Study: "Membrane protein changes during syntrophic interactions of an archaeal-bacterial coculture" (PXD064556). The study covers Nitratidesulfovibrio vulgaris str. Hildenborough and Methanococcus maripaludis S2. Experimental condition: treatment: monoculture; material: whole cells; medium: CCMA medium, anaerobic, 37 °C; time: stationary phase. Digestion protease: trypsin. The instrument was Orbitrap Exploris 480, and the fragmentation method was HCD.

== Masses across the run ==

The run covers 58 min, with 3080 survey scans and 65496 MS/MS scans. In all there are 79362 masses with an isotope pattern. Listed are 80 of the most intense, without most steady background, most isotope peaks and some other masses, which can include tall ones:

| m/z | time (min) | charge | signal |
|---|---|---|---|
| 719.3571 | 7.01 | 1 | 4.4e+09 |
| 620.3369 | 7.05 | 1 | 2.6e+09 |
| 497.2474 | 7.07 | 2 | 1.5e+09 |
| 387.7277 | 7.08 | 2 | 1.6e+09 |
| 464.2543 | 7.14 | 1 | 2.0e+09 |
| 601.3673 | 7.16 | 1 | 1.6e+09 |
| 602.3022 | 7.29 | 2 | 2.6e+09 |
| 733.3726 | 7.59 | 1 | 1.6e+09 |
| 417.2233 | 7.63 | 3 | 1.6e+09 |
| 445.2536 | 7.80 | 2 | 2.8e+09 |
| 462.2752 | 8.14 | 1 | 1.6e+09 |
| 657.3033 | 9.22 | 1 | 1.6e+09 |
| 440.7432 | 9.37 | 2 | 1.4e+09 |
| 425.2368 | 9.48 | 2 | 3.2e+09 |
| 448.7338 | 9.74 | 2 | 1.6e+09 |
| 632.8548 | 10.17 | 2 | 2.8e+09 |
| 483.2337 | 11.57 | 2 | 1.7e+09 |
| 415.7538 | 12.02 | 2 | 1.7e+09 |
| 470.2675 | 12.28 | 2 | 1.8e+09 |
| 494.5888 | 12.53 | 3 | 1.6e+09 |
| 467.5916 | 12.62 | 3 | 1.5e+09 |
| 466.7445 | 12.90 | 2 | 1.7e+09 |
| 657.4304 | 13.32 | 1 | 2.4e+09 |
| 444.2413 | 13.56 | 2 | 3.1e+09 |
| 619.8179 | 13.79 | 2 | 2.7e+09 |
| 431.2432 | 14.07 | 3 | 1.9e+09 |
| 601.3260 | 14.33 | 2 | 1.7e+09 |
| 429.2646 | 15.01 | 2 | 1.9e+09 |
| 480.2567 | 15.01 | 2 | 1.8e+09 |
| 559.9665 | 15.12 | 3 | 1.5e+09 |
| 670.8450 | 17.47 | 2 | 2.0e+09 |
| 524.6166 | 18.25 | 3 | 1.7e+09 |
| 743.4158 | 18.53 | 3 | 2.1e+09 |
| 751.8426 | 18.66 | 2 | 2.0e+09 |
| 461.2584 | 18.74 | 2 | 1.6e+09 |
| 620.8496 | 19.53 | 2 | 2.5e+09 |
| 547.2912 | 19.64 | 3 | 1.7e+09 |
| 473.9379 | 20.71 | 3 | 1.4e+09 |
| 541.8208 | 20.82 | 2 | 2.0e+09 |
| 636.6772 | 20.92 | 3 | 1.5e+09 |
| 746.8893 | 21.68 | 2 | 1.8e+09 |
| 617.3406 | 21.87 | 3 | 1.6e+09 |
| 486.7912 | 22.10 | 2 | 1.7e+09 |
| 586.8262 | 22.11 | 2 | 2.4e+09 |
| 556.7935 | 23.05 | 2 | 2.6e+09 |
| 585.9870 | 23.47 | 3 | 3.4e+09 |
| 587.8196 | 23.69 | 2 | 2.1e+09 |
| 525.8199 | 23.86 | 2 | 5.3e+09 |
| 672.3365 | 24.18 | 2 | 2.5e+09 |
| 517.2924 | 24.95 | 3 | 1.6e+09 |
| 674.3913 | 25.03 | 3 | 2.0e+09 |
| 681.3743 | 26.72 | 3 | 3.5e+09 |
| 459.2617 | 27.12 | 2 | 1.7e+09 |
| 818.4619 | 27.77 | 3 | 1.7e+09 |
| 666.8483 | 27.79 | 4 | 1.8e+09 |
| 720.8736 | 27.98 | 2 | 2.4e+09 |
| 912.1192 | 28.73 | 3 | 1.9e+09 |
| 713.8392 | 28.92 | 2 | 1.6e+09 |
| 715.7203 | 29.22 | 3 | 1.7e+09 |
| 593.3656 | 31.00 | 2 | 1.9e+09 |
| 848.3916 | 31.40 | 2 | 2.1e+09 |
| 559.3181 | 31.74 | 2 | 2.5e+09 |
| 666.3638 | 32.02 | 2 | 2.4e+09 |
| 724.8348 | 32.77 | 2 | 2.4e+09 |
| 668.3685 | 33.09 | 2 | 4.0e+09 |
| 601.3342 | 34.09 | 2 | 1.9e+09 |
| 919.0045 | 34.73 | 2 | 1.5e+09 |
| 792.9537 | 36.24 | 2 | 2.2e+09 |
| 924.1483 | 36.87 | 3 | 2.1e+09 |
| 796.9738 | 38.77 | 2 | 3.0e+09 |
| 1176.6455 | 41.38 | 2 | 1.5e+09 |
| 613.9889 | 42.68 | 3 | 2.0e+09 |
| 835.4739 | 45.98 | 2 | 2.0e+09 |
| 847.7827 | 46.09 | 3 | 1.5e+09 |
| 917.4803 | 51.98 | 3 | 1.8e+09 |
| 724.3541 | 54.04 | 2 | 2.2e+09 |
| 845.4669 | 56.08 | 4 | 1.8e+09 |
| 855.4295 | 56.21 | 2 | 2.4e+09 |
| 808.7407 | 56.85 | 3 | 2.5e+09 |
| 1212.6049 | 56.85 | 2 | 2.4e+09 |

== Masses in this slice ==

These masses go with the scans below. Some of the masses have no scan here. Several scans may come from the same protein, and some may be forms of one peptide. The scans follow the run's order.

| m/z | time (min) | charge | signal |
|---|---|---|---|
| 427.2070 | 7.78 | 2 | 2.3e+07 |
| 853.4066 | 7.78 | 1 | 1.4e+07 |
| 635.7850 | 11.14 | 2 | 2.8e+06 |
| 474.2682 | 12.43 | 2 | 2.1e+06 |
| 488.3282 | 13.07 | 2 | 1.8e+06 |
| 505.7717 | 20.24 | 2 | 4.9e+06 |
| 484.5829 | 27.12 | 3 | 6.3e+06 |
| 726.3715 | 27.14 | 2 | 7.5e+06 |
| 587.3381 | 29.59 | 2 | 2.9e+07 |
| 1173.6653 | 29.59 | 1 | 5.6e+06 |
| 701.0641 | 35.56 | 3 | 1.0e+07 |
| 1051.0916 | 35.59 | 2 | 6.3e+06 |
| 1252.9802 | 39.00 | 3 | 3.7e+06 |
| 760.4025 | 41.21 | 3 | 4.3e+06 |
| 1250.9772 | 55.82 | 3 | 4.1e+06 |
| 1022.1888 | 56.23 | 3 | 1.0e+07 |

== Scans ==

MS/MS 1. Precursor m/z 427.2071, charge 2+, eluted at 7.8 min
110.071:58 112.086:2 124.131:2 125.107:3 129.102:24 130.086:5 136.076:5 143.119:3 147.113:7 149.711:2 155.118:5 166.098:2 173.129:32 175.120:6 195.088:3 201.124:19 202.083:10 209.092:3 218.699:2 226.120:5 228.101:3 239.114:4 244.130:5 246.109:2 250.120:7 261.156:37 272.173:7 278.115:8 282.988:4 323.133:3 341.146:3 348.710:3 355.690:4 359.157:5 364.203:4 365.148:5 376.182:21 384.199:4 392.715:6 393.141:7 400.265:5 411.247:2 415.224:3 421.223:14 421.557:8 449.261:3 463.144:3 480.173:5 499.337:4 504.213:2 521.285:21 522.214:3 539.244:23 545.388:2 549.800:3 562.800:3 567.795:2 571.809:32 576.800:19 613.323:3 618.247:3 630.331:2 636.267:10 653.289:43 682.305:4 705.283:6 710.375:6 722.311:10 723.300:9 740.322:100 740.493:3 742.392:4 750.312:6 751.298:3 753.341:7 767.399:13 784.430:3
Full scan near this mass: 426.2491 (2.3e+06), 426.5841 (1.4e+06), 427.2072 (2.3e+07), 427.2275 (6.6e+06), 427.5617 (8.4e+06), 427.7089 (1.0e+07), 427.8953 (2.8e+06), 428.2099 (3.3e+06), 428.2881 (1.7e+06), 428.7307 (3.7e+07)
Sequences that fit:
  LSNYDNK: 0.99
From: HEAT repeat protein (MMP1033, Q6LYF8)
Assignments: 147.113 y1 +K, 261.156 y2 +N, 376.182 y3 +D, 539.244 y4 +Y, 653.289 y5 +N, 740.322 y6 +S, 201.124 b2 +LS, 129.102 y1-H2O, 130.086 y1-NH3, 244.130 y2-NH3, 359.157 y3-NH3, 522.214 y4-NH3, 636.267 y5-NH3, 722.311 y6-H2O, 723.300 y6-NH3, 173.129 a2, 202.083 internal SN, 250.120 internal NY-CO, 278.115 internal NY, 365.148 internal SNY, 393.141 internal NYD, 480.173 internal SNYD, 136.076 immonium Y

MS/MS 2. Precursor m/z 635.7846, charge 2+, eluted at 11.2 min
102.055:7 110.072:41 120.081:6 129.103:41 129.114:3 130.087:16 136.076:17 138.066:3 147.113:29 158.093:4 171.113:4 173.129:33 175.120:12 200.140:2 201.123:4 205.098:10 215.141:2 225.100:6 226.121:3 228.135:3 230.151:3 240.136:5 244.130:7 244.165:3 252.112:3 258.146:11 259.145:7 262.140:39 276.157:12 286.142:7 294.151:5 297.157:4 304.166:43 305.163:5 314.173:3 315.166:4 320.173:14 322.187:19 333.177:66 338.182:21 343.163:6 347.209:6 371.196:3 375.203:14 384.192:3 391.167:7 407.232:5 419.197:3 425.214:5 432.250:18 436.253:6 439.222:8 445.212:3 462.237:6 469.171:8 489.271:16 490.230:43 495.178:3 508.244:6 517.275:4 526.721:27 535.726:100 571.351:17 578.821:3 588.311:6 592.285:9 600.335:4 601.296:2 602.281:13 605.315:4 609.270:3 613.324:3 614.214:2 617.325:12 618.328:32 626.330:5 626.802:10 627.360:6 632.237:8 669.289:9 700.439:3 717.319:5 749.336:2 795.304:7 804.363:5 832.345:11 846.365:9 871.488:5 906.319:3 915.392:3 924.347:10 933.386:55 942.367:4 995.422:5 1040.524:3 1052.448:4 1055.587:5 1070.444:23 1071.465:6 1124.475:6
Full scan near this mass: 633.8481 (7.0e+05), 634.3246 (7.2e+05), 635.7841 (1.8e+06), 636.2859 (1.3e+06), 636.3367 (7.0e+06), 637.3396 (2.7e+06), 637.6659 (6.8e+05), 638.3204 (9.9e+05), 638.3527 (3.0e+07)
Sequences that fit:
  SIHSEDYYEK: 0.99
From: HEAT repeat protein (MMP1033, Q6LYF8)
Assignments: 147.113 y1 +K, 276.157 y2 +E, 439.222 y3 +Y, 602.281 y4 +Y, 717.319 y5 +D, 846.365 y6 +E, 933.386 y7 +S, 1070.444 y8 +H, 535.726 y8 2+, 201.123 b2 +SI, 338.182 b3 +H, 425.214 b4 +S, 669.289 b6 +ED, 832.345 b7 +Y, 995.422 b8 +Y, 1124.475 b9 +E, 129.103 y1-H2O, 130.087 y1-NH3, 258.146 y2-H2O, 1052.448 y8-H2O, 526.721 y8-H2O 2+, 320.173 b3-H2O, 173.129 a2, 225.100 internal HS, 469.171 internal HSED, 102.055 immonium E, 110.072 immonium H, 136.076 immonium Y

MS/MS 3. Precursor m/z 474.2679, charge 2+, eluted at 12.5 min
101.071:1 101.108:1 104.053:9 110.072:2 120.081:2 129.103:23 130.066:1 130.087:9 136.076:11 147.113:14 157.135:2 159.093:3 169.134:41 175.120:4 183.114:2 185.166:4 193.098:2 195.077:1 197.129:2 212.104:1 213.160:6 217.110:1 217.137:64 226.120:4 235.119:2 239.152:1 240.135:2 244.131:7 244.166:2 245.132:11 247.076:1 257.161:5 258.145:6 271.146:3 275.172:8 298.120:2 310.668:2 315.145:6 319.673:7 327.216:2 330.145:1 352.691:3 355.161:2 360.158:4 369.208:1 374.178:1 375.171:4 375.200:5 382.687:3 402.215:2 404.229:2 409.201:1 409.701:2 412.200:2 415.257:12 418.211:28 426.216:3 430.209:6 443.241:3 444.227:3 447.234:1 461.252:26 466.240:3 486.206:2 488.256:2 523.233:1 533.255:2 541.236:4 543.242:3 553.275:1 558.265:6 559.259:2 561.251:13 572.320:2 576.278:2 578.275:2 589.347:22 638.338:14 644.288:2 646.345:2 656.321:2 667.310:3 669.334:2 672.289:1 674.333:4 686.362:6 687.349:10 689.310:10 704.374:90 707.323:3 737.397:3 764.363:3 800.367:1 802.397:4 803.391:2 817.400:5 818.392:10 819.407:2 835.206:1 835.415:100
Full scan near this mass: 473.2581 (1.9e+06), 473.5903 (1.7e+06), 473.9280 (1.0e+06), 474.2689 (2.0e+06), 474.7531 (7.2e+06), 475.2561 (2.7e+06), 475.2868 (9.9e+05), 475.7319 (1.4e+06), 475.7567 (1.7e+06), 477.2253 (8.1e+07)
Sequences that fit: unidentified

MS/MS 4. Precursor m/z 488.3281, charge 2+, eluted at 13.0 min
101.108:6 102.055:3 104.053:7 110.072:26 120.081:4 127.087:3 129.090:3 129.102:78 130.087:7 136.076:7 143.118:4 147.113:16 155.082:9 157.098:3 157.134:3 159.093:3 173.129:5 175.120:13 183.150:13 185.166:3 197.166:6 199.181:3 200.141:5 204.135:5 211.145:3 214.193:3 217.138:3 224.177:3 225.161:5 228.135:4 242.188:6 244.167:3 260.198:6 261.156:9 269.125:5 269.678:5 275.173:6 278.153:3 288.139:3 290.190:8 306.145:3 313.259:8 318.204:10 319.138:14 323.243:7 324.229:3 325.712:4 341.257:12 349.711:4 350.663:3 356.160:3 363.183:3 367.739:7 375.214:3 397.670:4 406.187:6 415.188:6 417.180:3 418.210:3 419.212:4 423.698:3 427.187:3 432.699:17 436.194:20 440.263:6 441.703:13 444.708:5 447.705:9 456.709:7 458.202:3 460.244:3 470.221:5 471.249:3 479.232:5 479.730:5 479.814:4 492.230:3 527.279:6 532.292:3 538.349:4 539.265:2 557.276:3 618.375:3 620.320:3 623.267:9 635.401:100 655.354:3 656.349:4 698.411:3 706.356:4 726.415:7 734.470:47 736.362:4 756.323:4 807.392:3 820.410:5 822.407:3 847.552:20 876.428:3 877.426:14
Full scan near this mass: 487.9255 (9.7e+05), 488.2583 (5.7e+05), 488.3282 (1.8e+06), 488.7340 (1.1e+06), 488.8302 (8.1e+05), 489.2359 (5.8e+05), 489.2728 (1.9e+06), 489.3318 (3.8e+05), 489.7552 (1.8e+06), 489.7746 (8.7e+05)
Sequences that fit:
  KIVPHLLR: 0.98
From: HEAT repeat protein (MMP1033, Q6LYF8)
Assignments: 175.120 y1 +R, 538.349 y4 +HLL, 269.678 y4 2+, 635.401 y5 +P, 318.204 y5 2+, 734.470 y6 +V, 367.739 y6 2+, 847.552 y7 +I, 242.188 b2 +KI, 341.257 b3 +V, 618.375 y5-NH3, 224.177 b2-H2O, 225.161 b2-NH3, 323.243 b3-H2O, 324.229 b3-NH3, 211.145 b4-NH3 2+, 101.108 a1, 214.193 a2, 313.259 a3, 479.814 p-NH3 2+, 110.072 immonium H

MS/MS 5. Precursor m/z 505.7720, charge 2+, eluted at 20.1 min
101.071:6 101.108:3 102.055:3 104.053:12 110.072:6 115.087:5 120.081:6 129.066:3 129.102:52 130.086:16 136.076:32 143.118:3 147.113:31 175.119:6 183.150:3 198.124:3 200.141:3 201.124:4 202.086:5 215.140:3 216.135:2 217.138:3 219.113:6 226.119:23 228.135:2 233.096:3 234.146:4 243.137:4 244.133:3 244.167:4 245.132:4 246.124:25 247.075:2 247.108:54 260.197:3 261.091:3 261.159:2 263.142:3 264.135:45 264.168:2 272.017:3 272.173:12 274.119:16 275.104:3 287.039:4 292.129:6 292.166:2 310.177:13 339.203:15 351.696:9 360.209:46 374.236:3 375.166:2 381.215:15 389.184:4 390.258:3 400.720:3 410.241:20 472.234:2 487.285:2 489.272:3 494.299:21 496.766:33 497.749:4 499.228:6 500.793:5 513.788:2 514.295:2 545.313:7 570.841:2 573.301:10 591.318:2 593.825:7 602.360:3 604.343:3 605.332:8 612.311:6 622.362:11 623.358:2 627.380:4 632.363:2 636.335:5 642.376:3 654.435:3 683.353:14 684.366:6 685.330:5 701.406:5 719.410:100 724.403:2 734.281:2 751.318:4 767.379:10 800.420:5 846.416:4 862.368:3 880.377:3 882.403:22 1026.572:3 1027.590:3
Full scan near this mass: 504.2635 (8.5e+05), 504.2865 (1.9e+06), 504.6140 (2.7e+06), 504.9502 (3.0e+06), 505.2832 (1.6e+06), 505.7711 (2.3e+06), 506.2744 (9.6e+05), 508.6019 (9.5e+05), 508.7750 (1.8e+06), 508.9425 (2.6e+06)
Sequences that fit:
  QYPQLAYK: 0.99
From: HEAT repeat protein (MMP1033, Q6LYF8)
Assignments: 147.113 y1 +K, 310.177 y2 +Y, 381.215 y3 +A, 494.299 y4 +L, 622.362 y5 +Q, 719.410 y6 +P, 360.209 y6 2+, 292.129 b2 +QY, 389.184 b3 +P, 129.102 y1-H2O, 130.086 y1-NH3, 292.166 y2-H2O, 605.332 y5-NH3, 351.696 y6-NH3 2+, 274.119 b2-H2O, 275.104 b2-NH3, 499.228 b4-H2O, 612.311 b5-H2O, 683.353 b6-H2O, 846.416 b7-H2O, 101.071 a1, 264.135 a2, 496.766 p-H2O 2+, 198.124 internal PQ-CO, 226.119 internal PQ, 339.203 internal PQL, 410.241 internal PQLA, 573.301 internal PQLAY, 101.108 immonium K, 136.076 immonium Y

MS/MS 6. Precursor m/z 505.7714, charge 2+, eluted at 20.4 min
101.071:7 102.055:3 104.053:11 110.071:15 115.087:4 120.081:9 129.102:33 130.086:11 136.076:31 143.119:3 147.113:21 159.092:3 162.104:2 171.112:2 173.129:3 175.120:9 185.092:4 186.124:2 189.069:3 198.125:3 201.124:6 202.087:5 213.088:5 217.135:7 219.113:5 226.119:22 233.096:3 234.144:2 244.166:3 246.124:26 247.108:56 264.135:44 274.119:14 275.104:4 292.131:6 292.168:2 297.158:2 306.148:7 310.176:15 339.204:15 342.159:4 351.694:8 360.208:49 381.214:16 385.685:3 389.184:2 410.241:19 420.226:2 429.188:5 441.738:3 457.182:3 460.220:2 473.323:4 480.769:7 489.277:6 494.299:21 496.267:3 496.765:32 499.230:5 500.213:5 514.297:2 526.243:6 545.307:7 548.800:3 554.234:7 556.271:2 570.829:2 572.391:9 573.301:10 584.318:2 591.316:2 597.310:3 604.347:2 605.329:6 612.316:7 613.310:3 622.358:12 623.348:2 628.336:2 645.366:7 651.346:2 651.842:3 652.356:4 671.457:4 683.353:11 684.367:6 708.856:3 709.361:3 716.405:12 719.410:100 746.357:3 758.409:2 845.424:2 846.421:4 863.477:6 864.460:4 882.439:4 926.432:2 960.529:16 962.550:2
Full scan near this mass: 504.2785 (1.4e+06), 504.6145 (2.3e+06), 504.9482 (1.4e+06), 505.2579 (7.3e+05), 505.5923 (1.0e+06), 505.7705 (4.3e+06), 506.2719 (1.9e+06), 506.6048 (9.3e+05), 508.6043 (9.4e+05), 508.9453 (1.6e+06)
Same precursor as scan 5 and at about the same time. The peaks in common include that scan's b3, y1, y2, y3, y4, y5, y6 and y6 2+.
Sequences that fit:
  QYPQLAYK: 0.99
From: HEAT repeat protein (MMP1033, Q6LYF8)
Assignments: 147.113 y1 +K, 310.176 y2 +Y, 381.214 y3 +A, 494.299 y4 +L, 622.358 y5 +Q, 719.410 y6 +P, 360.208 y6 2+, 441.738 y7 2+ +Y, 292.131 b2 +QY, 389.184 b3 +P, 129.102 y1-H2O, 130.086 y1-NH3, 292.168 y2-H2O, 605.329 y5-NH3, 351.694 y6-NH3 2+, 274.119 b2-H2O, 275.104 b2-NH3, 499.230 b4-H2O, 500.213 b4-NH3, 612.316 b5-H2O, 683.353 b6-H2O, 846.421 b7-H2O, 101.071 a1, 264.135 a2, 496.765 p-H2O 2+, 198.125 internal PQ-CO, 226.119 internal PQ, 339.204 internal PQL, 410.241 internal PQLA, 573.301 internal PQLAY, 136.076 immonium Y

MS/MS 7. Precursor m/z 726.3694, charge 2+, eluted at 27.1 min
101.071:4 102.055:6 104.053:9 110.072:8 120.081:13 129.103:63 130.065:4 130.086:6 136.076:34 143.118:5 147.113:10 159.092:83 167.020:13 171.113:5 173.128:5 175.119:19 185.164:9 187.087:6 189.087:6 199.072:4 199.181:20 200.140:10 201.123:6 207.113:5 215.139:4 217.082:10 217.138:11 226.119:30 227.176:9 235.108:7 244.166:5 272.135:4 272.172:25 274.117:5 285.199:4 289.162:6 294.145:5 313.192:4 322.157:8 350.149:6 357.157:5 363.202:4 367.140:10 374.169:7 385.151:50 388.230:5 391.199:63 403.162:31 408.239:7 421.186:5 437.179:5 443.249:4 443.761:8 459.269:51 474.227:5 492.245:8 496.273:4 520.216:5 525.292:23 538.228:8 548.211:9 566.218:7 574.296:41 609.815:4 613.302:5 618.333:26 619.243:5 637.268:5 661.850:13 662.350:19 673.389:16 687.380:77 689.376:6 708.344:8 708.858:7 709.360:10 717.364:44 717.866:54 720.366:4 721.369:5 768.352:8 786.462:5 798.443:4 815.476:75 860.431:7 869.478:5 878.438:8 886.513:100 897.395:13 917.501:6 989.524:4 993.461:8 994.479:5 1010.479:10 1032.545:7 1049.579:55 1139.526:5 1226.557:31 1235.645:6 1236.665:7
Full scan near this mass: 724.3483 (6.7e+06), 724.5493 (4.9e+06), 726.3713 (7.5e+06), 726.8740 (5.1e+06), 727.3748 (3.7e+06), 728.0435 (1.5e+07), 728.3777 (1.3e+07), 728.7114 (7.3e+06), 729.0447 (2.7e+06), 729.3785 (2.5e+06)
Sequences that fit:
  ESWYAKLDAVNR: 0.99
From: HEAT repeat protein (MMP1033, Q6LYF8)
Assignments: 175.119 y1 +R, 289.162 y2 +N, 388.230 y3 +V, 459.269 y4 +A, 574.296 y5 +D, 687.380 y6 +L, 815.476 y7 +K, 408.239 y7 2+, 886.513 y8 +A, 443.761 y8 2+, 1049.579 y9 +Y, 525.292 y9 2+, 1235.645 y10 +W, 618.333 y10 2+, 661.850 y11 2+ +S, 217.082 b2 +ES, 403.162 b3 +W, 566.218 b4 +Y, 637.268 b5 +A, 878.438 b7 +KL, 993.461 b8 +D, 272.135 y2-NH3, 798.443 y7-NH3, 869.478 y8-NH3, 1032.545 y9-NH3, 609.815 y10-NH3 2+, 199.072 b2-H2O, 385.151 b3-H2O, 548.211 b4-H2O, 619.243 b5-H2O, 860.431 b7-H2O, 102.055 a1, 189.087 a2, 538.228 a4, 717.364 p-H2O 2+, 717.866 p-NH3 2+, 143.118 internal AV-CO, 171.113 internal AV, 200.140 internal AK, 207.113 internal YA-CO, 235.108 internal YA, 274.117 internal SW, 322.157 internal WY-CO, 350.149 internal WY, 363.202 internal YAK, 421.186 internal WYA, 136.076 immonium Y, 159.092 immonium W, 662.350 y11 2+ iso1

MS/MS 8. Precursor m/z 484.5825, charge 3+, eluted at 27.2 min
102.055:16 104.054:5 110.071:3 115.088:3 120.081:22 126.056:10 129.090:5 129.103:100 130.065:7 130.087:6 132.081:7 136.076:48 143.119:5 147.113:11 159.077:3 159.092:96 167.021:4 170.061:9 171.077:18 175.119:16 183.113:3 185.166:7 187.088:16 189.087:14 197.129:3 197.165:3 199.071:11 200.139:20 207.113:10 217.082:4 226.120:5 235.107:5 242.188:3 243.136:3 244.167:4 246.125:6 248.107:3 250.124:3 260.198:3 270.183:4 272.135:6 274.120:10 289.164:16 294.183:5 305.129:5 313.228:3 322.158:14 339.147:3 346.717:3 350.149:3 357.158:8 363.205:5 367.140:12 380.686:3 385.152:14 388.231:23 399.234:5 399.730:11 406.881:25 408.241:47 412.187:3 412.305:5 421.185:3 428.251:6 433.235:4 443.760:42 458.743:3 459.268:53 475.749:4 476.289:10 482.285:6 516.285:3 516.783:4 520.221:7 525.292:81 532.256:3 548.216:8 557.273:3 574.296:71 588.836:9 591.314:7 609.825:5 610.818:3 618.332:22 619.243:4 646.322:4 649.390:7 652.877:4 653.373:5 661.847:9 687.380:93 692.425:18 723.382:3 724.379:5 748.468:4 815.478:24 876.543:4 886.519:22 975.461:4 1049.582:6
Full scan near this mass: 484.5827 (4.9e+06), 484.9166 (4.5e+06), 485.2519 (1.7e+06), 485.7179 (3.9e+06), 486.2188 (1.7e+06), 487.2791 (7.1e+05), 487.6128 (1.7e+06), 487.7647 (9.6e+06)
The same neutral mass as scan 7, in a different charge state and at about the same time. Shared peaks include that scan's y7, y7 2+, y8, y8 2+, y9, y9 2+, y10 2+ and y11 2+.
Sequences that fit:
  ESWYAKLDAVNR: 0.99
From: HEAT repeat protein (MMP1033, Q6LYF8)
Assignments: 175.119 y1 +R, 289.164 y2 +N, 388.231 y3 +V, 459.268 y4 +A, 574.296 y5 +D, 687.380 y6 +L, 815.478 y7 +K, 408.241 y7 2+, 886.519 y8 +A, 443.760 y8 2+, 1049.582 y9 +Y, 525.292 y9 2+, 618.332 y10 2+ +W, 661.847 y11 2+ +S, 217.082 b2 +ES, 272.135 y2-NH3, 557.273 y5-NH3, 399.234 y7-H2O 2+, 399.730 y7-NH3 2+, 516.285 y9-H2O 2+, 516.783 y9-NH3 2+, 199.071 b2-H2O, 385.152 b3-H2O, 548.216 b4-H2O, 975.461 b8-H2O, 102.055 a1, 189.087 a2, 200.139 internal AK, 207.113 internal YA-CO, 235.107 internal YA, 242.188 internal KL, 246.125 internal SW-CO, 274.120 internal SW, 322.158 internal WY-CO, 350.149 internal WY, 363.205 internal YAK, 421.185 internal WYA, 428.251 internal AKLD, 476.289 internal YAKL, 136.076 immonium Y, 159.092 immonium W

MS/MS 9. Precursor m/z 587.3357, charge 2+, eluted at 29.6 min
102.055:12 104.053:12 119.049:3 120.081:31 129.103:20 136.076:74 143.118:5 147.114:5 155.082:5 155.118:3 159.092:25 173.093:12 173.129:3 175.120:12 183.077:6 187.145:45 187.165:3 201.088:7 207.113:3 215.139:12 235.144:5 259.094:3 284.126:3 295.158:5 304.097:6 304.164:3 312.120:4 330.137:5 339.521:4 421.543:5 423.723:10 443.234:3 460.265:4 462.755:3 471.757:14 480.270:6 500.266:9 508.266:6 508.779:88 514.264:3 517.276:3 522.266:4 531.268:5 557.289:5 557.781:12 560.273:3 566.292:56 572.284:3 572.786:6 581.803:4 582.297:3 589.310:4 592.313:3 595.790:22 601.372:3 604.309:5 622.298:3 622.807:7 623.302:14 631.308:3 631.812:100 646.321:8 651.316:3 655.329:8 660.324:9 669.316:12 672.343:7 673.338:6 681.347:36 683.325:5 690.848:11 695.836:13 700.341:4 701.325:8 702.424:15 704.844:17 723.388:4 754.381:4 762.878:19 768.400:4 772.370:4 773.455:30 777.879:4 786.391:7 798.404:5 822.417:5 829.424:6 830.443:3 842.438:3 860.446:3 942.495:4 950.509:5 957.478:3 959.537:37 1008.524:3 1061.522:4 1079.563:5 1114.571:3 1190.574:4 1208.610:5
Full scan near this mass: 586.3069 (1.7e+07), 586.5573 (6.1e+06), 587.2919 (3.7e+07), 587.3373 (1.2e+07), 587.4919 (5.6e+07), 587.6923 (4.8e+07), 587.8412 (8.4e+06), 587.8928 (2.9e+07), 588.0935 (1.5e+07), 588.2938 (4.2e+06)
Sequences that fit:
  TLWATNNIIK: 0.98
From: HEAT repeat protein (MMP1033, Q6LYF8)
Assignments: 147.114 y1 +K, 601.372 y5, 702.424 y6 +T, 773.455 y7 +A, 959.537 y8 +W, 480.270 y8 2+, 215.139 b2 +TL, 129.103 y1-H2O, 942.495 y8-NH3, 471.757 y8-NH3 2+, 187.145 a2, 159.092 immonium W

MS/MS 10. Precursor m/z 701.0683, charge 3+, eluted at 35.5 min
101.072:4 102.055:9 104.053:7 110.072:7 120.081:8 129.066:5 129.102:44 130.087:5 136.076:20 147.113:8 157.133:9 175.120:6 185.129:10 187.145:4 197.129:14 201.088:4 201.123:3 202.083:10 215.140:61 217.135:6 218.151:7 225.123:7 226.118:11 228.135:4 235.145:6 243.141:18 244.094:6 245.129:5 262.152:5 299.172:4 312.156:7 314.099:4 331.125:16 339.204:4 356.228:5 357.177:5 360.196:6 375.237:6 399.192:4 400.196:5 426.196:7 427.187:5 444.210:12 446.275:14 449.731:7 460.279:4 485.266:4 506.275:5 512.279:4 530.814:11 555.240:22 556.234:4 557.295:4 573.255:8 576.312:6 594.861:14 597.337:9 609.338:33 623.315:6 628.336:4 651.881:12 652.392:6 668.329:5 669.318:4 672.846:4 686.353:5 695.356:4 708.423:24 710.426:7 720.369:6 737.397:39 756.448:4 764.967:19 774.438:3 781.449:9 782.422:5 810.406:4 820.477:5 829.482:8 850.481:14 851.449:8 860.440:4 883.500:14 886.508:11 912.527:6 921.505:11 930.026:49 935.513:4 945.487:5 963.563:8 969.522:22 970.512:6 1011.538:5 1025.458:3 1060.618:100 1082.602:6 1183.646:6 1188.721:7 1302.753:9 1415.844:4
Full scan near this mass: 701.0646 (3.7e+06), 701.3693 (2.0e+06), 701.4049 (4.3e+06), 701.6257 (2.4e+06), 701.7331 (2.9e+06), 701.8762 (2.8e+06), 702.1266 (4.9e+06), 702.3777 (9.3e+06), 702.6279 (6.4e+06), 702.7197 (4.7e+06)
Sequences that fit:
  EISNELLNKPLIQYAISR: 0.90
From: HEAT repeat protein (MMP1033, Q6LYF8)
Assignments: 175.120 y1 +R, 262.152 y2 +S, 375.237 y3 +I, 446.275 y4 +A, 609.338 y5 +Y, 737.397 y6 +Q, 850.481 y7 +I, 963.563 y8 +L, 1060.618 y9 +P, 530.814 y9 2+, 1188.721 y10 +K, 594.861 y10 2+, 1302.753 y11 +N, 651.881 y11 2+, 1415.844 y12 +L, 708.423 y12 2+, 764.967 y13 2+ +L, 829.482 y14 2+ +E, 886.508 y15 2+ +N, 930.026 y16 2+ +S, 444.210 b4, 573.255 b5 +E, 245.129 y2-NH3, 720.369 y6-NH3, 360.196 y6-H2O 2+, 756.448 y13-NH3 2+, 820.477 y14-H2O 2+, 921.505 y16-NH3 2+, 225.123 b2-H2O, 312.156 b3-H2O, 426.196 b4-H2O, 427.187 b4-NH3, 555.240 b5-H2O, 556.234 b5-NH3, 668.329 b6-H2O, 669.318 b6-NH3, 512.279 b9-H2O 2+, 102.055 a1, 215.140 a2, 201.123 internal IS, 202.083 internal SN, 228.135 internal LN, 244.094 internal NE, 331.125 internal SNE, 356.228 internal LNK, 357.177 internal NEL, 101.072 immonium Q, 136.076 immonium Y
Looks chimeric with: IAEEFKNDKPFEGLTIGMALHLEAK (4+, m/z 701.12): 147.113 y1, 185.129 b2, 218.151 y2, 460.279 y4, 597.337 y5, 710.426 y6, 969.522 y9, 1082.602 y10

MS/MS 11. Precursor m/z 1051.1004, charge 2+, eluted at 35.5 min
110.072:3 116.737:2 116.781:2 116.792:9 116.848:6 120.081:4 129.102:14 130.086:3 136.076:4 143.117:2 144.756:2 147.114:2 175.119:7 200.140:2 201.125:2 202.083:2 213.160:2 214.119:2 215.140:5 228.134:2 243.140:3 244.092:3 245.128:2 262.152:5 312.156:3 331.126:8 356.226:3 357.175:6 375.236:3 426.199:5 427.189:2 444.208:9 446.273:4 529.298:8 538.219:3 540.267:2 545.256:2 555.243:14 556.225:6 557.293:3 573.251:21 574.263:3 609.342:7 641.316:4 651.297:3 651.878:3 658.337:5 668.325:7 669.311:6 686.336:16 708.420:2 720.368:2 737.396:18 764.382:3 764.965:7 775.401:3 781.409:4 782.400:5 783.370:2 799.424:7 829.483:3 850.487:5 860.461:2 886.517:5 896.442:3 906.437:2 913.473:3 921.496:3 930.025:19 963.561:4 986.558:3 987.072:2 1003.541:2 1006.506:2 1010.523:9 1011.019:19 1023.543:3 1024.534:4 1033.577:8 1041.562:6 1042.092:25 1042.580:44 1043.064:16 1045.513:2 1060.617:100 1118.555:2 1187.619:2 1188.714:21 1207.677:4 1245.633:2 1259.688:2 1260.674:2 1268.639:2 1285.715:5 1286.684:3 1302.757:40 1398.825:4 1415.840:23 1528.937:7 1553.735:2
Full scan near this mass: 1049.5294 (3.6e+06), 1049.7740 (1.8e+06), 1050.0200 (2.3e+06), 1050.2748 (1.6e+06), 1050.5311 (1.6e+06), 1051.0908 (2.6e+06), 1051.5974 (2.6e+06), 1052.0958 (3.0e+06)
Same neutral mass as scan 10, in a different charge state and at about the same time. Recurring here: that scan's y11, y11 2+, y12, y12 2+, y13 2+, y14 2+, y15 2+ and y16 2+.
Sequences that fit:
  EISNELLNKPLIQYAISR: 0.90
From: HEAT repeat protein (MMP1033, Q6LYF8)
Assignments: 175.119 y1 +R, 262.152 y2 +S, 375.236 y3 +I, 446.273 y4 +A, 609.342 y5 +Y, 737.396 y6 +Q, 850.487 y7 +I, 963.561 y8 +L, 1060.617 y9 +P, 1188.714 y10 +K, 1302.757 y11 +N, 651.878 y11 2+, 1415.840 y12 +L, 708.420 y12 2+, 1528.937 y13 +L, 764.965 y13 2+, 829.483 y14 2+ +E, 886.517 y15 2+ +N, 930.025 y16 2+ +S, 986.558 y17 2+ +I, 444.208 b4, 573.251 b5 +E, 686.336 b6 +L, 799.424 b7 +L, 913.473 b8 +N, 1041.562 b9 +K, 245.128 y2-NH3, 720.368 y6-NH3, 1285.715 y11-NH3, 1398.825 y12-NH3, 921.496 y16-NH3 2+, 312.156 b3-H2O, 426.199 b4-H2O, 427.189 b4-NH3, 555.243 b5-H2O, 556.225 b5-NH3, 668.325 b6-H2O, 669.311 b6-NH3, 781.409 b7-H2O, 782.400 b7-NH3, 896.442 b8-NH3, 1023.543 b9-H2O, 1024.534 b9-NH3, 215.140 a2, 545.256 a5, 1042.092 p-H2O 2+, 1042.580 p-NH3 2+, 200.140 internal LN-CO, 201.125 internal IS, 202.083 internal SN, 228.134 internal LN, 244.092 internal NE, 331.126 internal SNE, 357.175 internal NEL, 136.076 immonium Y

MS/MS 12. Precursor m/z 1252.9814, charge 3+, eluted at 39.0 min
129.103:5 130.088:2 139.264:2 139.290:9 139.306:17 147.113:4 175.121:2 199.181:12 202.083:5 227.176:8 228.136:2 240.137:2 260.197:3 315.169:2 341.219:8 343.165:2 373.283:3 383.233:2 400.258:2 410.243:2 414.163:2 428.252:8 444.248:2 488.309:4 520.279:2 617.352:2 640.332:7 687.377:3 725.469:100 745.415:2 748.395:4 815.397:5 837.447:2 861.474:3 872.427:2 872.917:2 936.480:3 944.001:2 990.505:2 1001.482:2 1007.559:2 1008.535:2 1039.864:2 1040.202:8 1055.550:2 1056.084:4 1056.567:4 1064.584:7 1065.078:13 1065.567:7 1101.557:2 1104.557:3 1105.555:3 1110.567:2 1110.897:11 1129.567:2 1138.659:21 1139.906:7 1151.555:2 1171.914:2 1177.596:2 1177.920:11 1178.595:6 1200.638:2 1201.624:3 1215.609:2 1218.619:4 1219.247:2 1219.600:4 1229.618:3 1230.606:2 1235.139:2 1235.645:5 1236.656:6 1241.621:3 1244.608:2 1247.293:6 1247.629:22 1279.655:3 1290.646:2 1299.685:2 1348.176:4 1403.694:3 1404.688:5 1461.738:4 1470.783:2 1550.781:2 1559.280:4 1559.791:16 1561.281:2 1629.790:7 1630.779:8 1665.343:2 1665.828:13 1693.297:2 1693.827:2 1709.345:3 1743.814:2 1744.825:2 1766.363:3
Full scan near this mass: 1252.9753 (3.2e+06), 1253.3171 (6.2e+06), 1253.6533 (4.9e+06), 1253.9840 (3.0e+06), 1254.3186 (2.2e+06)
Sequences that fit:
  LINSPDPVLNHVGLSSIEKNPENANNELMEDLLK: 0.99
From: HEAT repeat protein (MMP1033, Q6LYF8)
Assignments: 147.113 y1 +K, 260.197 y2 +L, 373.283 y3 +L, 488.309 y4 +D, 617.352 y5 +E, 748.395 y6 +M, 861.474 y7 +L, 990.505 y8 +E, 1104.557 y9 +N, 1218.619 y10 +N, 1403.694 y12 +NA, 1629.790 y14 +PE, 815.397 y14 2+, 1743.814 y15 +N, 872.427 y15 2+, 936.480 y16 2+ +K, 1229.618 y22 2+, 1404.688 y25 2+ +NHV, 1559.280 y28 2+ +PVL, 1665.343 y30 2+ +PD, 1177.596 y32 3+ +NS, 227.176 b2 +LI, 341.219 b3 +N, 428.252 b4 +S, 640.332 b6 +PD, 1200.638 b11, 1299.685 b12 +V, 1007.559 b19 2+, 1064.584 b20 2+ +N, 129.103 y1-H2O, 130.088 y1-NH3, 1550.781 y28-NH3 2+, 410.243 b4-H2O, 1055.550 b20-H2O 2+, 199.181 a2, 400.258 a4, 1247.293 p-NH3 3+, 315.169 internal INS, 414.163 internal NSPD, 1065.078 b20 2+ iso1, 1105.555 y9 iso1, 1247.629 p-NH3 3+ iso1, 1744.825 y15 iso1

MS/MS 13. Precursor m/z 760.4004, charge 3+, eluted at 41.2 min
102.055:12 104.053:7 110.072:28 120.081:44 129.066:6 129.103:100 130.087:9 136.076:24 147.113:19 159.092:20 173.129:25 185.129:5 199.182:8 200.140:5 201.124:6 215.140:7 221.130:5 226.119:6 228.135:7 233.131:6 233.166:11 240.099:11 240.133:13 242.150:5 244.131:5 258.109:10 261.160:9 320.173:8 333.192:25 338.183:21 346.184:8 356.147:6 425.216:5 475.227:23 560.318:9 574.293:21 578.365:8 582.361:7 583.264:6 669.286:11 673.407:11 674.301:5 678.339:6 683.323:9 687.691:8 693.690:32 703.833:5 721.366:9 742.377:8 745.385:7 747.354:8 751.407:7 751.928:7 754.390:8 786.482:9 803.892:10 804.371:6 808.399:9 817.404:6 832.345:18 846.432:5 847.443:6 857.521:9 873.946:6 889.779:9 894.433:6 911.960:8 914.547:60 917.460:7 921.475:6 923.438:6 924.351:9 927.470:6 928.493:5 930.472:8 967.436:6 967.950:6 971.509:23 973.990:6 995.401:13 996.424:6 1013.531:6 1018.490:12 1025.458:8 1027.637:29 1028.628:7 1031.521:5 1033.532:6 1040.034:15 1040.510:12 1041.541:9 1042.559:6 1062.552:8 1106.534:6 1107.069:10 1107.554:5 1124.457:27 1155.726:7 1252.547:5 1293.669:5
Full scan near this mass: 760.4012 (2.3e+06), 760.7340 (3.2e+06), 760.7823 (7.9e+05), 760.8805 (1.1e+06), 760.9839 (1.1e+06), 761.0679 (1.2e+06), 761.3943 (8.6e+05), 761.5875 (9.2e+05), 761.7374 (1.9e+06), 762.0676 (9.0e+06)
Relative to scan 2, the neutral mass is about 1008.62 Da heavier. Recurring here: scan 2's b2, b3, b4, b6, b7, b8, b9 and y1. Shifted by that mass, divided by the ion's charge: scan 2's y8 2+ to 1040.034 (y17 2+ here).
Sequences that fit:
  SIHSEDYYEKLGAIINIWK: 0.99
From: HEAT repeat protein (MMP1033, Q6LYF8)
Assignments: 147.113 y1 +K, 333.192 y2 +W, 560.318 y4 +NI, 673.407 y5 +I, 786.482 y6 +I, 857.521 y7 +A, 914.547 y8 +G, 1027.637 y9 +L, 1155.726 y10 +K, 578.365 y10 2+, 971.509 y16 2+, 1040.034 y17 2+ +H, 693.690 y17 3+, 201.124 b2 +SI, 338.183 b3 +H, 425.216 b4 +S, 669.286 b6 +ED, 832.345 b7 +Y, 995.401 b8 +Y, 1124.457 b9 +E, 1252.547 b10 +K, 683.323 b11 2+ +L, 747.354 b13 2+ +GA, 803.892 b14 2+ +I, 917.460 b16 2+ +IN, 973.990 b17 2+ +I, 129.103 y1-H2O, 130.087 y1-NH3, 1031.521 y17-NH3 2+, 320.173 b3-H2O, 173.129 a2, 754.390 p-H2O 3+, 129.066 internal GA, 185.129 internal AI, 200.140 internal IN-CO, 228.135 internal IN, 242.150 internal LGA, 102.055 immonium E, 110.072 immonium H, 136.076 immonium Y, 159.092 immonium W
Looks chimeric with: EQLPEEVFKDVRFEIPSADSFVEGNR (4+, m/z 760.13): 258.109 b2, 346.184 y3, 475.227 y4, 574.293 y5, 721.366 y6, 808.399 y7

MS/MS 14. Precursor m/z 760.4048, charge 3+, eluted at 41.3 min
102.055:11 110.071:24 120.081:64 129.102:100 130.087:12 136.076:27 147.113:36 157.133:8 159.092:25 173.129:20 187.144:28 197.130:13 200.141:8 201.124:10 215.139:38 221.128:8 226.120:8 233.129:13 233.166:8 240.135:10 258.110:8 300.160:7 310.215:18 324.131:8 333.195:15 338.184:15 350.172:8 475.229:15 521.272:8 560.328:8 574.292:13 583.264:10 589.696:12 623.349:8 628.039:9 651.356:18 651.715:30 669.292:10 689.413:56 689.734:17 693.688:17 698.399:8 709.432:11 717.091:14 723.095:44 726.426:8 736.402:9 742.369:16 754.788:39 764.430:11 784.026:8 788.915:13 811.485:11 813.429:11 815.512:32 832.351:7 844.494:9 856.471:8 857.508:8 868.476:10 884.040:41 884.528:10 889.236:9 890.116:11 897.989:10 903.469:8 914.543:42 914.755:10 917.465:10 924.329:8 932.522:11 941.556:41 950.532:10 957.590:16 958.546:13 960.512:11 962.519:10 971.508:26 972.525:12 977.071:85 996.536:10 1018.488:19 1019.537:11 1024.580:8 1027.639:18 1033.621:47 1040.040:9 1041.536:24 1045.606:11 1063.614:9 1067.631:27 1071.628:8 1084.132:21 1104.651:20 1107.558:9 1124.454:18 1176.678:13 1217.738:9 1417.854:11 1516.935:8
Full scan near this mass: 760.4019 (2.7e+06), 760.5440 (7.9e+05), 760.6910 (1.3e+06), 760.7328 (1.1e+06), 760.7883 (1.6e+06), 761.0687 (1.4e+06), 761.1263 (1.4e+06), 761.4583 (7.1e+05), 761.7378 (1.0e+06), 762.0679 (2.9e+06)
The same precursor as scan 13 and at about the same time. Shared peaks include that scan's y1, y2, y4, y7, y8, y9, y16 2+ and y17 2+.
Sequences that fit:
  SIHSEDYYEKLGAIINIWK: 0.90
From: HEAT repeat protein (MMP1033, Q6LYF8)
Assignments: 147.113 y1 +K, 333.195 y2 +W, 560.328 y4 +NI, 857.508 y7 +AII, 914.543 y8 +G, 1027.639 y9 +L, 971.508 y16 2+, 1040.040 y17 2+ +H, 201.124 b2 +SI, 338.184 b3 +H, 669.292 b6 +SED, 832.351 b7 +Y, 1124.454 b9 +YE, 917.465 b16 2+, 129.102 y1-H2O, 130.087 y1-NH3, 962.519 y16-H2O 2+, 173.129 a2, 102.055 immonium E, 110.071 immonium H, 136.076 immonium Y, 159.092 immonium W
Looks chimeric with: LTIADHLVSLLFIERLNGKK (3+, m/z 760.79): 215.139 b2, 764.430 b7, 950.532 b9, 957.590 y8, 1217.738 y10, 1417.854 y12, 1516.935 y13

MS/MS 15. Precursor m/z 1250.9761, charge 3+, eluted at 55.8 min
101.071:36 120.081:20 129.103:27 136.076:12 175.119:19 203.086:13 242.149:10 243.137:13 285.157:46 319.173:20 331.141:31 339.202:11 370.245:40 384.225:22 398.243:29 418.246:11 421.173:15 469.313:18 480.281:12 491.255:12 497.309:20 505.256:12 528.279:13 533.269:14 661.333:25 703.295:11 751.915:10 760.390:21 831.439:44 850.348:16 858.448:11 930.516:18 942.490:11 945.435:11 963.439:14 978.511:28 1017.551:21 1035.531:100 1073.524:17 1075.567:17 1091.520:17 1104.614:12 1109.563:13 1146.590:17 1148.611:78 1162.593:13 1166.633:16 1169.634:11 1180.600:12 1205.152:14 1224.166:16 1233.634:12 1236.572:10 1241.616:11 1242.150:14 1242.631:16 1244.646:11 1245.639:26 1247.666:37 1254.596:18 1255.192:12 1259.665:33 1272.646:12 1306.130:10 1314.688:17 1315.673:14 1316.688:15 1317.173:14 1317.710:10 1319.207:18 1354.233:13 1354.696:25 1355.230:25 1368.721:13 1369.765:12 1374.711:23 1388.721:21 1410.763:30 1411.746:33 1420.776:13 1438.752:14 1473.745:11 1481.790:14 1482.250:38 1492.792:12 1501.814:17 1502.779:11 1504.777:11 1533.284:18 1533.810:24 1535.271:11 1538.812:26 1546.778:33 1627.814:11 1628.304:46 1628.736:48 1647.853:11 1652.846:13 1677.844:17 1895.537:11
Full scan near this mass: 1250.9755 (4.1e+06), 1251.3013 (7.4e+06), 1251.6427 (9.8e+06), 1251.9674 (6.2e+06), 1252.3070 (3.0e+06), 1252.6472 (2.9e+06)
Sequences that fit:
  LGNIVYESQDDADYVLNNLLIELESPKTVMQAR: 0.90
From: HEAT repeat protein (MMP1033, Q6LYF8)
Assignments: 175.119 y1 +R, 505.256 y4 +MQA, 930.516 y8, 1017.551 y9 +S, 1146.590 y10 +E, 1259.665 y11 +L, 1388.721 y12 +E, 1501.814 y13 +I, 1316.688 y23 2+, 1627.814 y28 2+, 285.157 b3 +LGN, 398.243 b4 +I, 497.309 b5 +V, 480.281 b5-NH3, 858.448 b8-H2O, 370.245 a4, 469.313 a5, 101.071 immonium Q, 136.076 immonium Y
Looks chimeric with: LFTEDDELQYVLGFAVQDVSGR (2+, m/z 1251.13): 319.173 y3, 533.269 y5, 831.439 y8, 850.348 b7, 963.439 b8, 1148.611 y11

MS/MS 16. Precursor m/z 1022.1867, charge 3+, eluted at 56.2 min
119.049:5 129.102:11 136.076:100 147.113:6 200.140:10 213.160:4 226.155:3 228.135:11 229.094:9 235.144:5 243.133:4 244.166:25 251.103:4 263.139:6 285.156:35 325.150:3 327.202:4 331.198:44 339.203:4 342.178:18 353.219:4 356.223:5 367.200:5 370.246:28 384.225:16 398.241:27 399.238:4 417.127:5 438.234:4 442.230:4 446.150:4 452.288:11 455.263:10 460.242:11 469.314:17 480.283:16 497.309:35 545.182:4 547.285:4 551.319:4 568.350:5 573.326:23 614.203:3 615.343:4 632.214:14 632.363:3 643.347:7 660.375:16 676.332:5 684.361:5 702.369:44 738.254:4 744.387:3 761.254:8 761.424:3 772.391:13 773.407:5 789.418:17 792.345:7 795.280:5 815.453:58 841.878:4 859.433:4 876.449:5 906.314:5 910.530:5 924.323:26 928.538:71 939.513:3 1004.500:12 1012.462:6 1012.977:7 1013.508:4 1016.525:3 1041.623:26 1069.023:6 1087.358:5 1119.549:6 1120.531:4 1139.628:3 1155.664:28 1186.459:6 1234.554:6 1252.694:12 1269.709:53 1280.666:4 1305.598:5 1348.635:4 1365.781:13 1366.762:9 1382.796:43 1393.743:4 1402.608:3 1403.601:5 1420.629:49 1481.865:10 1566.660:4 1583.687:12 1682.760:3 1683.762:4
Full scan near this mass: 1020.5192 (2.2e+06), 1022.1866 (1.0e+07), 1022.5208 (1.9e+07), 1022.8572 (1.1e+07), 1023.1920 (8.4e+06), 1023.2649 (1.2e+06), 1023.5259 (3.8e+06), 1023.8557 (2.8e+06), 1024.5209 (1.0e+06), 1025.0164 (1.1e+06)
Relative to scan 15, this peptide measures about 686.37 Da lighter. The peaks in common include that scan's b3, b4 and b5. Moved by the same mass: scan 15's y12 to 702.369 (y6 here), y13 to 815.453 (y7 here).
Sequences that fit:
  LGNIVYESQDDADYVLNNLLIELESPK: 0.99
From: HEAT repeat protein (MMP1033, Q6LYF8)
Assignments: 147.113 y1 +K, 244.166 y2 +P, 331.198 y3 +S, 460.242 y4 +E, 573.326 y5 +L, 702.369 y6 +E, 815.453 y7 +I, 928.538 y8 +L, 1041.623 y9 +L, 1155.664 y10 +N, 1269.709 y11 +N, 1382.796 y12 +L, 1481.865 y13 +V, 285.156 b3 +LGN, 398.241 b4 +I, 497.309 b5 +V, 660.375 b6 +Y, 789.418 b7 +E, 876.449 b8 +S, 1004.500 b9 +Q, 1234.554 b11 +DD, 1305.598 b12 +A, 1420.629 b13 +D, 1583.687 b14 +Y, 1682.760 b15 +V, 129.102 y1-H2O, 226.155 y2-H2O, 442.230 y4-H2O, 684.361 y6-H2O, 910.530 y8-H2O, 480.283 b5-NH3, 643.347 b6-NH3, 772.391 b7-NH3, 1402.608 b13-H2O, 1403.601 b13-NH3, 1566.660 b14-NH3, 370.246 a4, 469.314 a5, 761.424 a7, 200.140 internal NI-CO, 213.160 internal IV, 228.135 internal NI, 229.094 internal NN, 235.144 internal VY-CO, 243.133 internal IE, 263.139 internal VY, 327.202 internal NIV, 342.178 internal LNN, 384.225 internal GNIV, 417.127 internal DDAD, 446.150 internal SQDD, 455.263 internal LNNL, 136.076 immonium Y, 1683.762 b15 iso1

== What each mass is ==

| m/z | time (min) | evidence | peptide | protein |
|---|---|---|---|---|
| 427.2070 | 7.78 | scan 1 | LSNYDNK | HEAT repeat protein (Q6LYF8) |
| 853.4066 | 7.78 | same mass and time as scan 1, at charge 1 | LSNYDNK | HEAT repeat protein (Q6LYF8) |
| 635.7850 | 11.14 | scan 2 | SIHSEDYYEK | HEAT repeat protein (Q6LYF8) |
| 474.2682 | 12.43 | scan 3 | unknown | - |
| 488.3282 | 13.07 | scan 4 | KIVPHLLR | HEAT repeat protein (Q6LYF8) |
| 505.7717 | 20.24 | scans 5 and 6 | QYPQLAYK | HEAT repeat protein (Q6LYF8) |
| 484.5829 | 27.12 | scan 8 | ESWYAKLDAVNR | HEAT repeat protein (Q6LYF8) |
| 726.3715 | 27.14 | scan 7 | ESWYAKLDAVNR | HEAT repeat protein (Q6LYF8) |
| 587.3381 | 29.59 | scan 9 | TLWATNNIIK | HEAT repeat protein (Q6LYF8) |
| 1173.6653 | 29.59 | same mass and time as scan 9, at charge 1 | TLWATNNIIK | HEAT repeat protein (Q6LYF8) |
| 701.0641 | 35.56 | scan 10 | EISNELLNKPLIQYAISR | HEAT repeat protein (Q6LYF8) |
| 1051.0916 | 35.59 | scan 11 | EISNELLNKPLIQYAISR | HEAT repeat protein (Q6LYF8) |
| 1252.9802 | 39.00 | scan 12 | LINSPDPVLNHVGLSSIEKNPENANNELMEDLLK | HEAT repeat protein (Q6LYF8) |
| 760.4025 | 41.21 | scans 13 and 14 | SIHSEDYYEKLGAIINIWK | HEAT repeat protein (Q6LYF8) |
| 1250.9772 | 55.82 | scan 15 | LGNIVYESQDDADYVLNNLLIELESPKTVMQAR | HEAT repeat protein (Q6LYF8) |
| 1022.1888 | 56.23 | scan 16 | LGNIVYESQDDADYVLNNLLIELESPK | HEAT repeat protein (Q6LYF8) |

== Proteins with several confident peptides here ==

- Scans 1, 2, 4, 5, 6, 7, 8, 9, 10, 11, 12, 13, 14, 15 and 16: 11 peptides of HEAT repeat protein (MMP1033, Q6LYF8). These scans cover residues 13-89, 93-110, 118-136 and 208-241 of its 976 residues.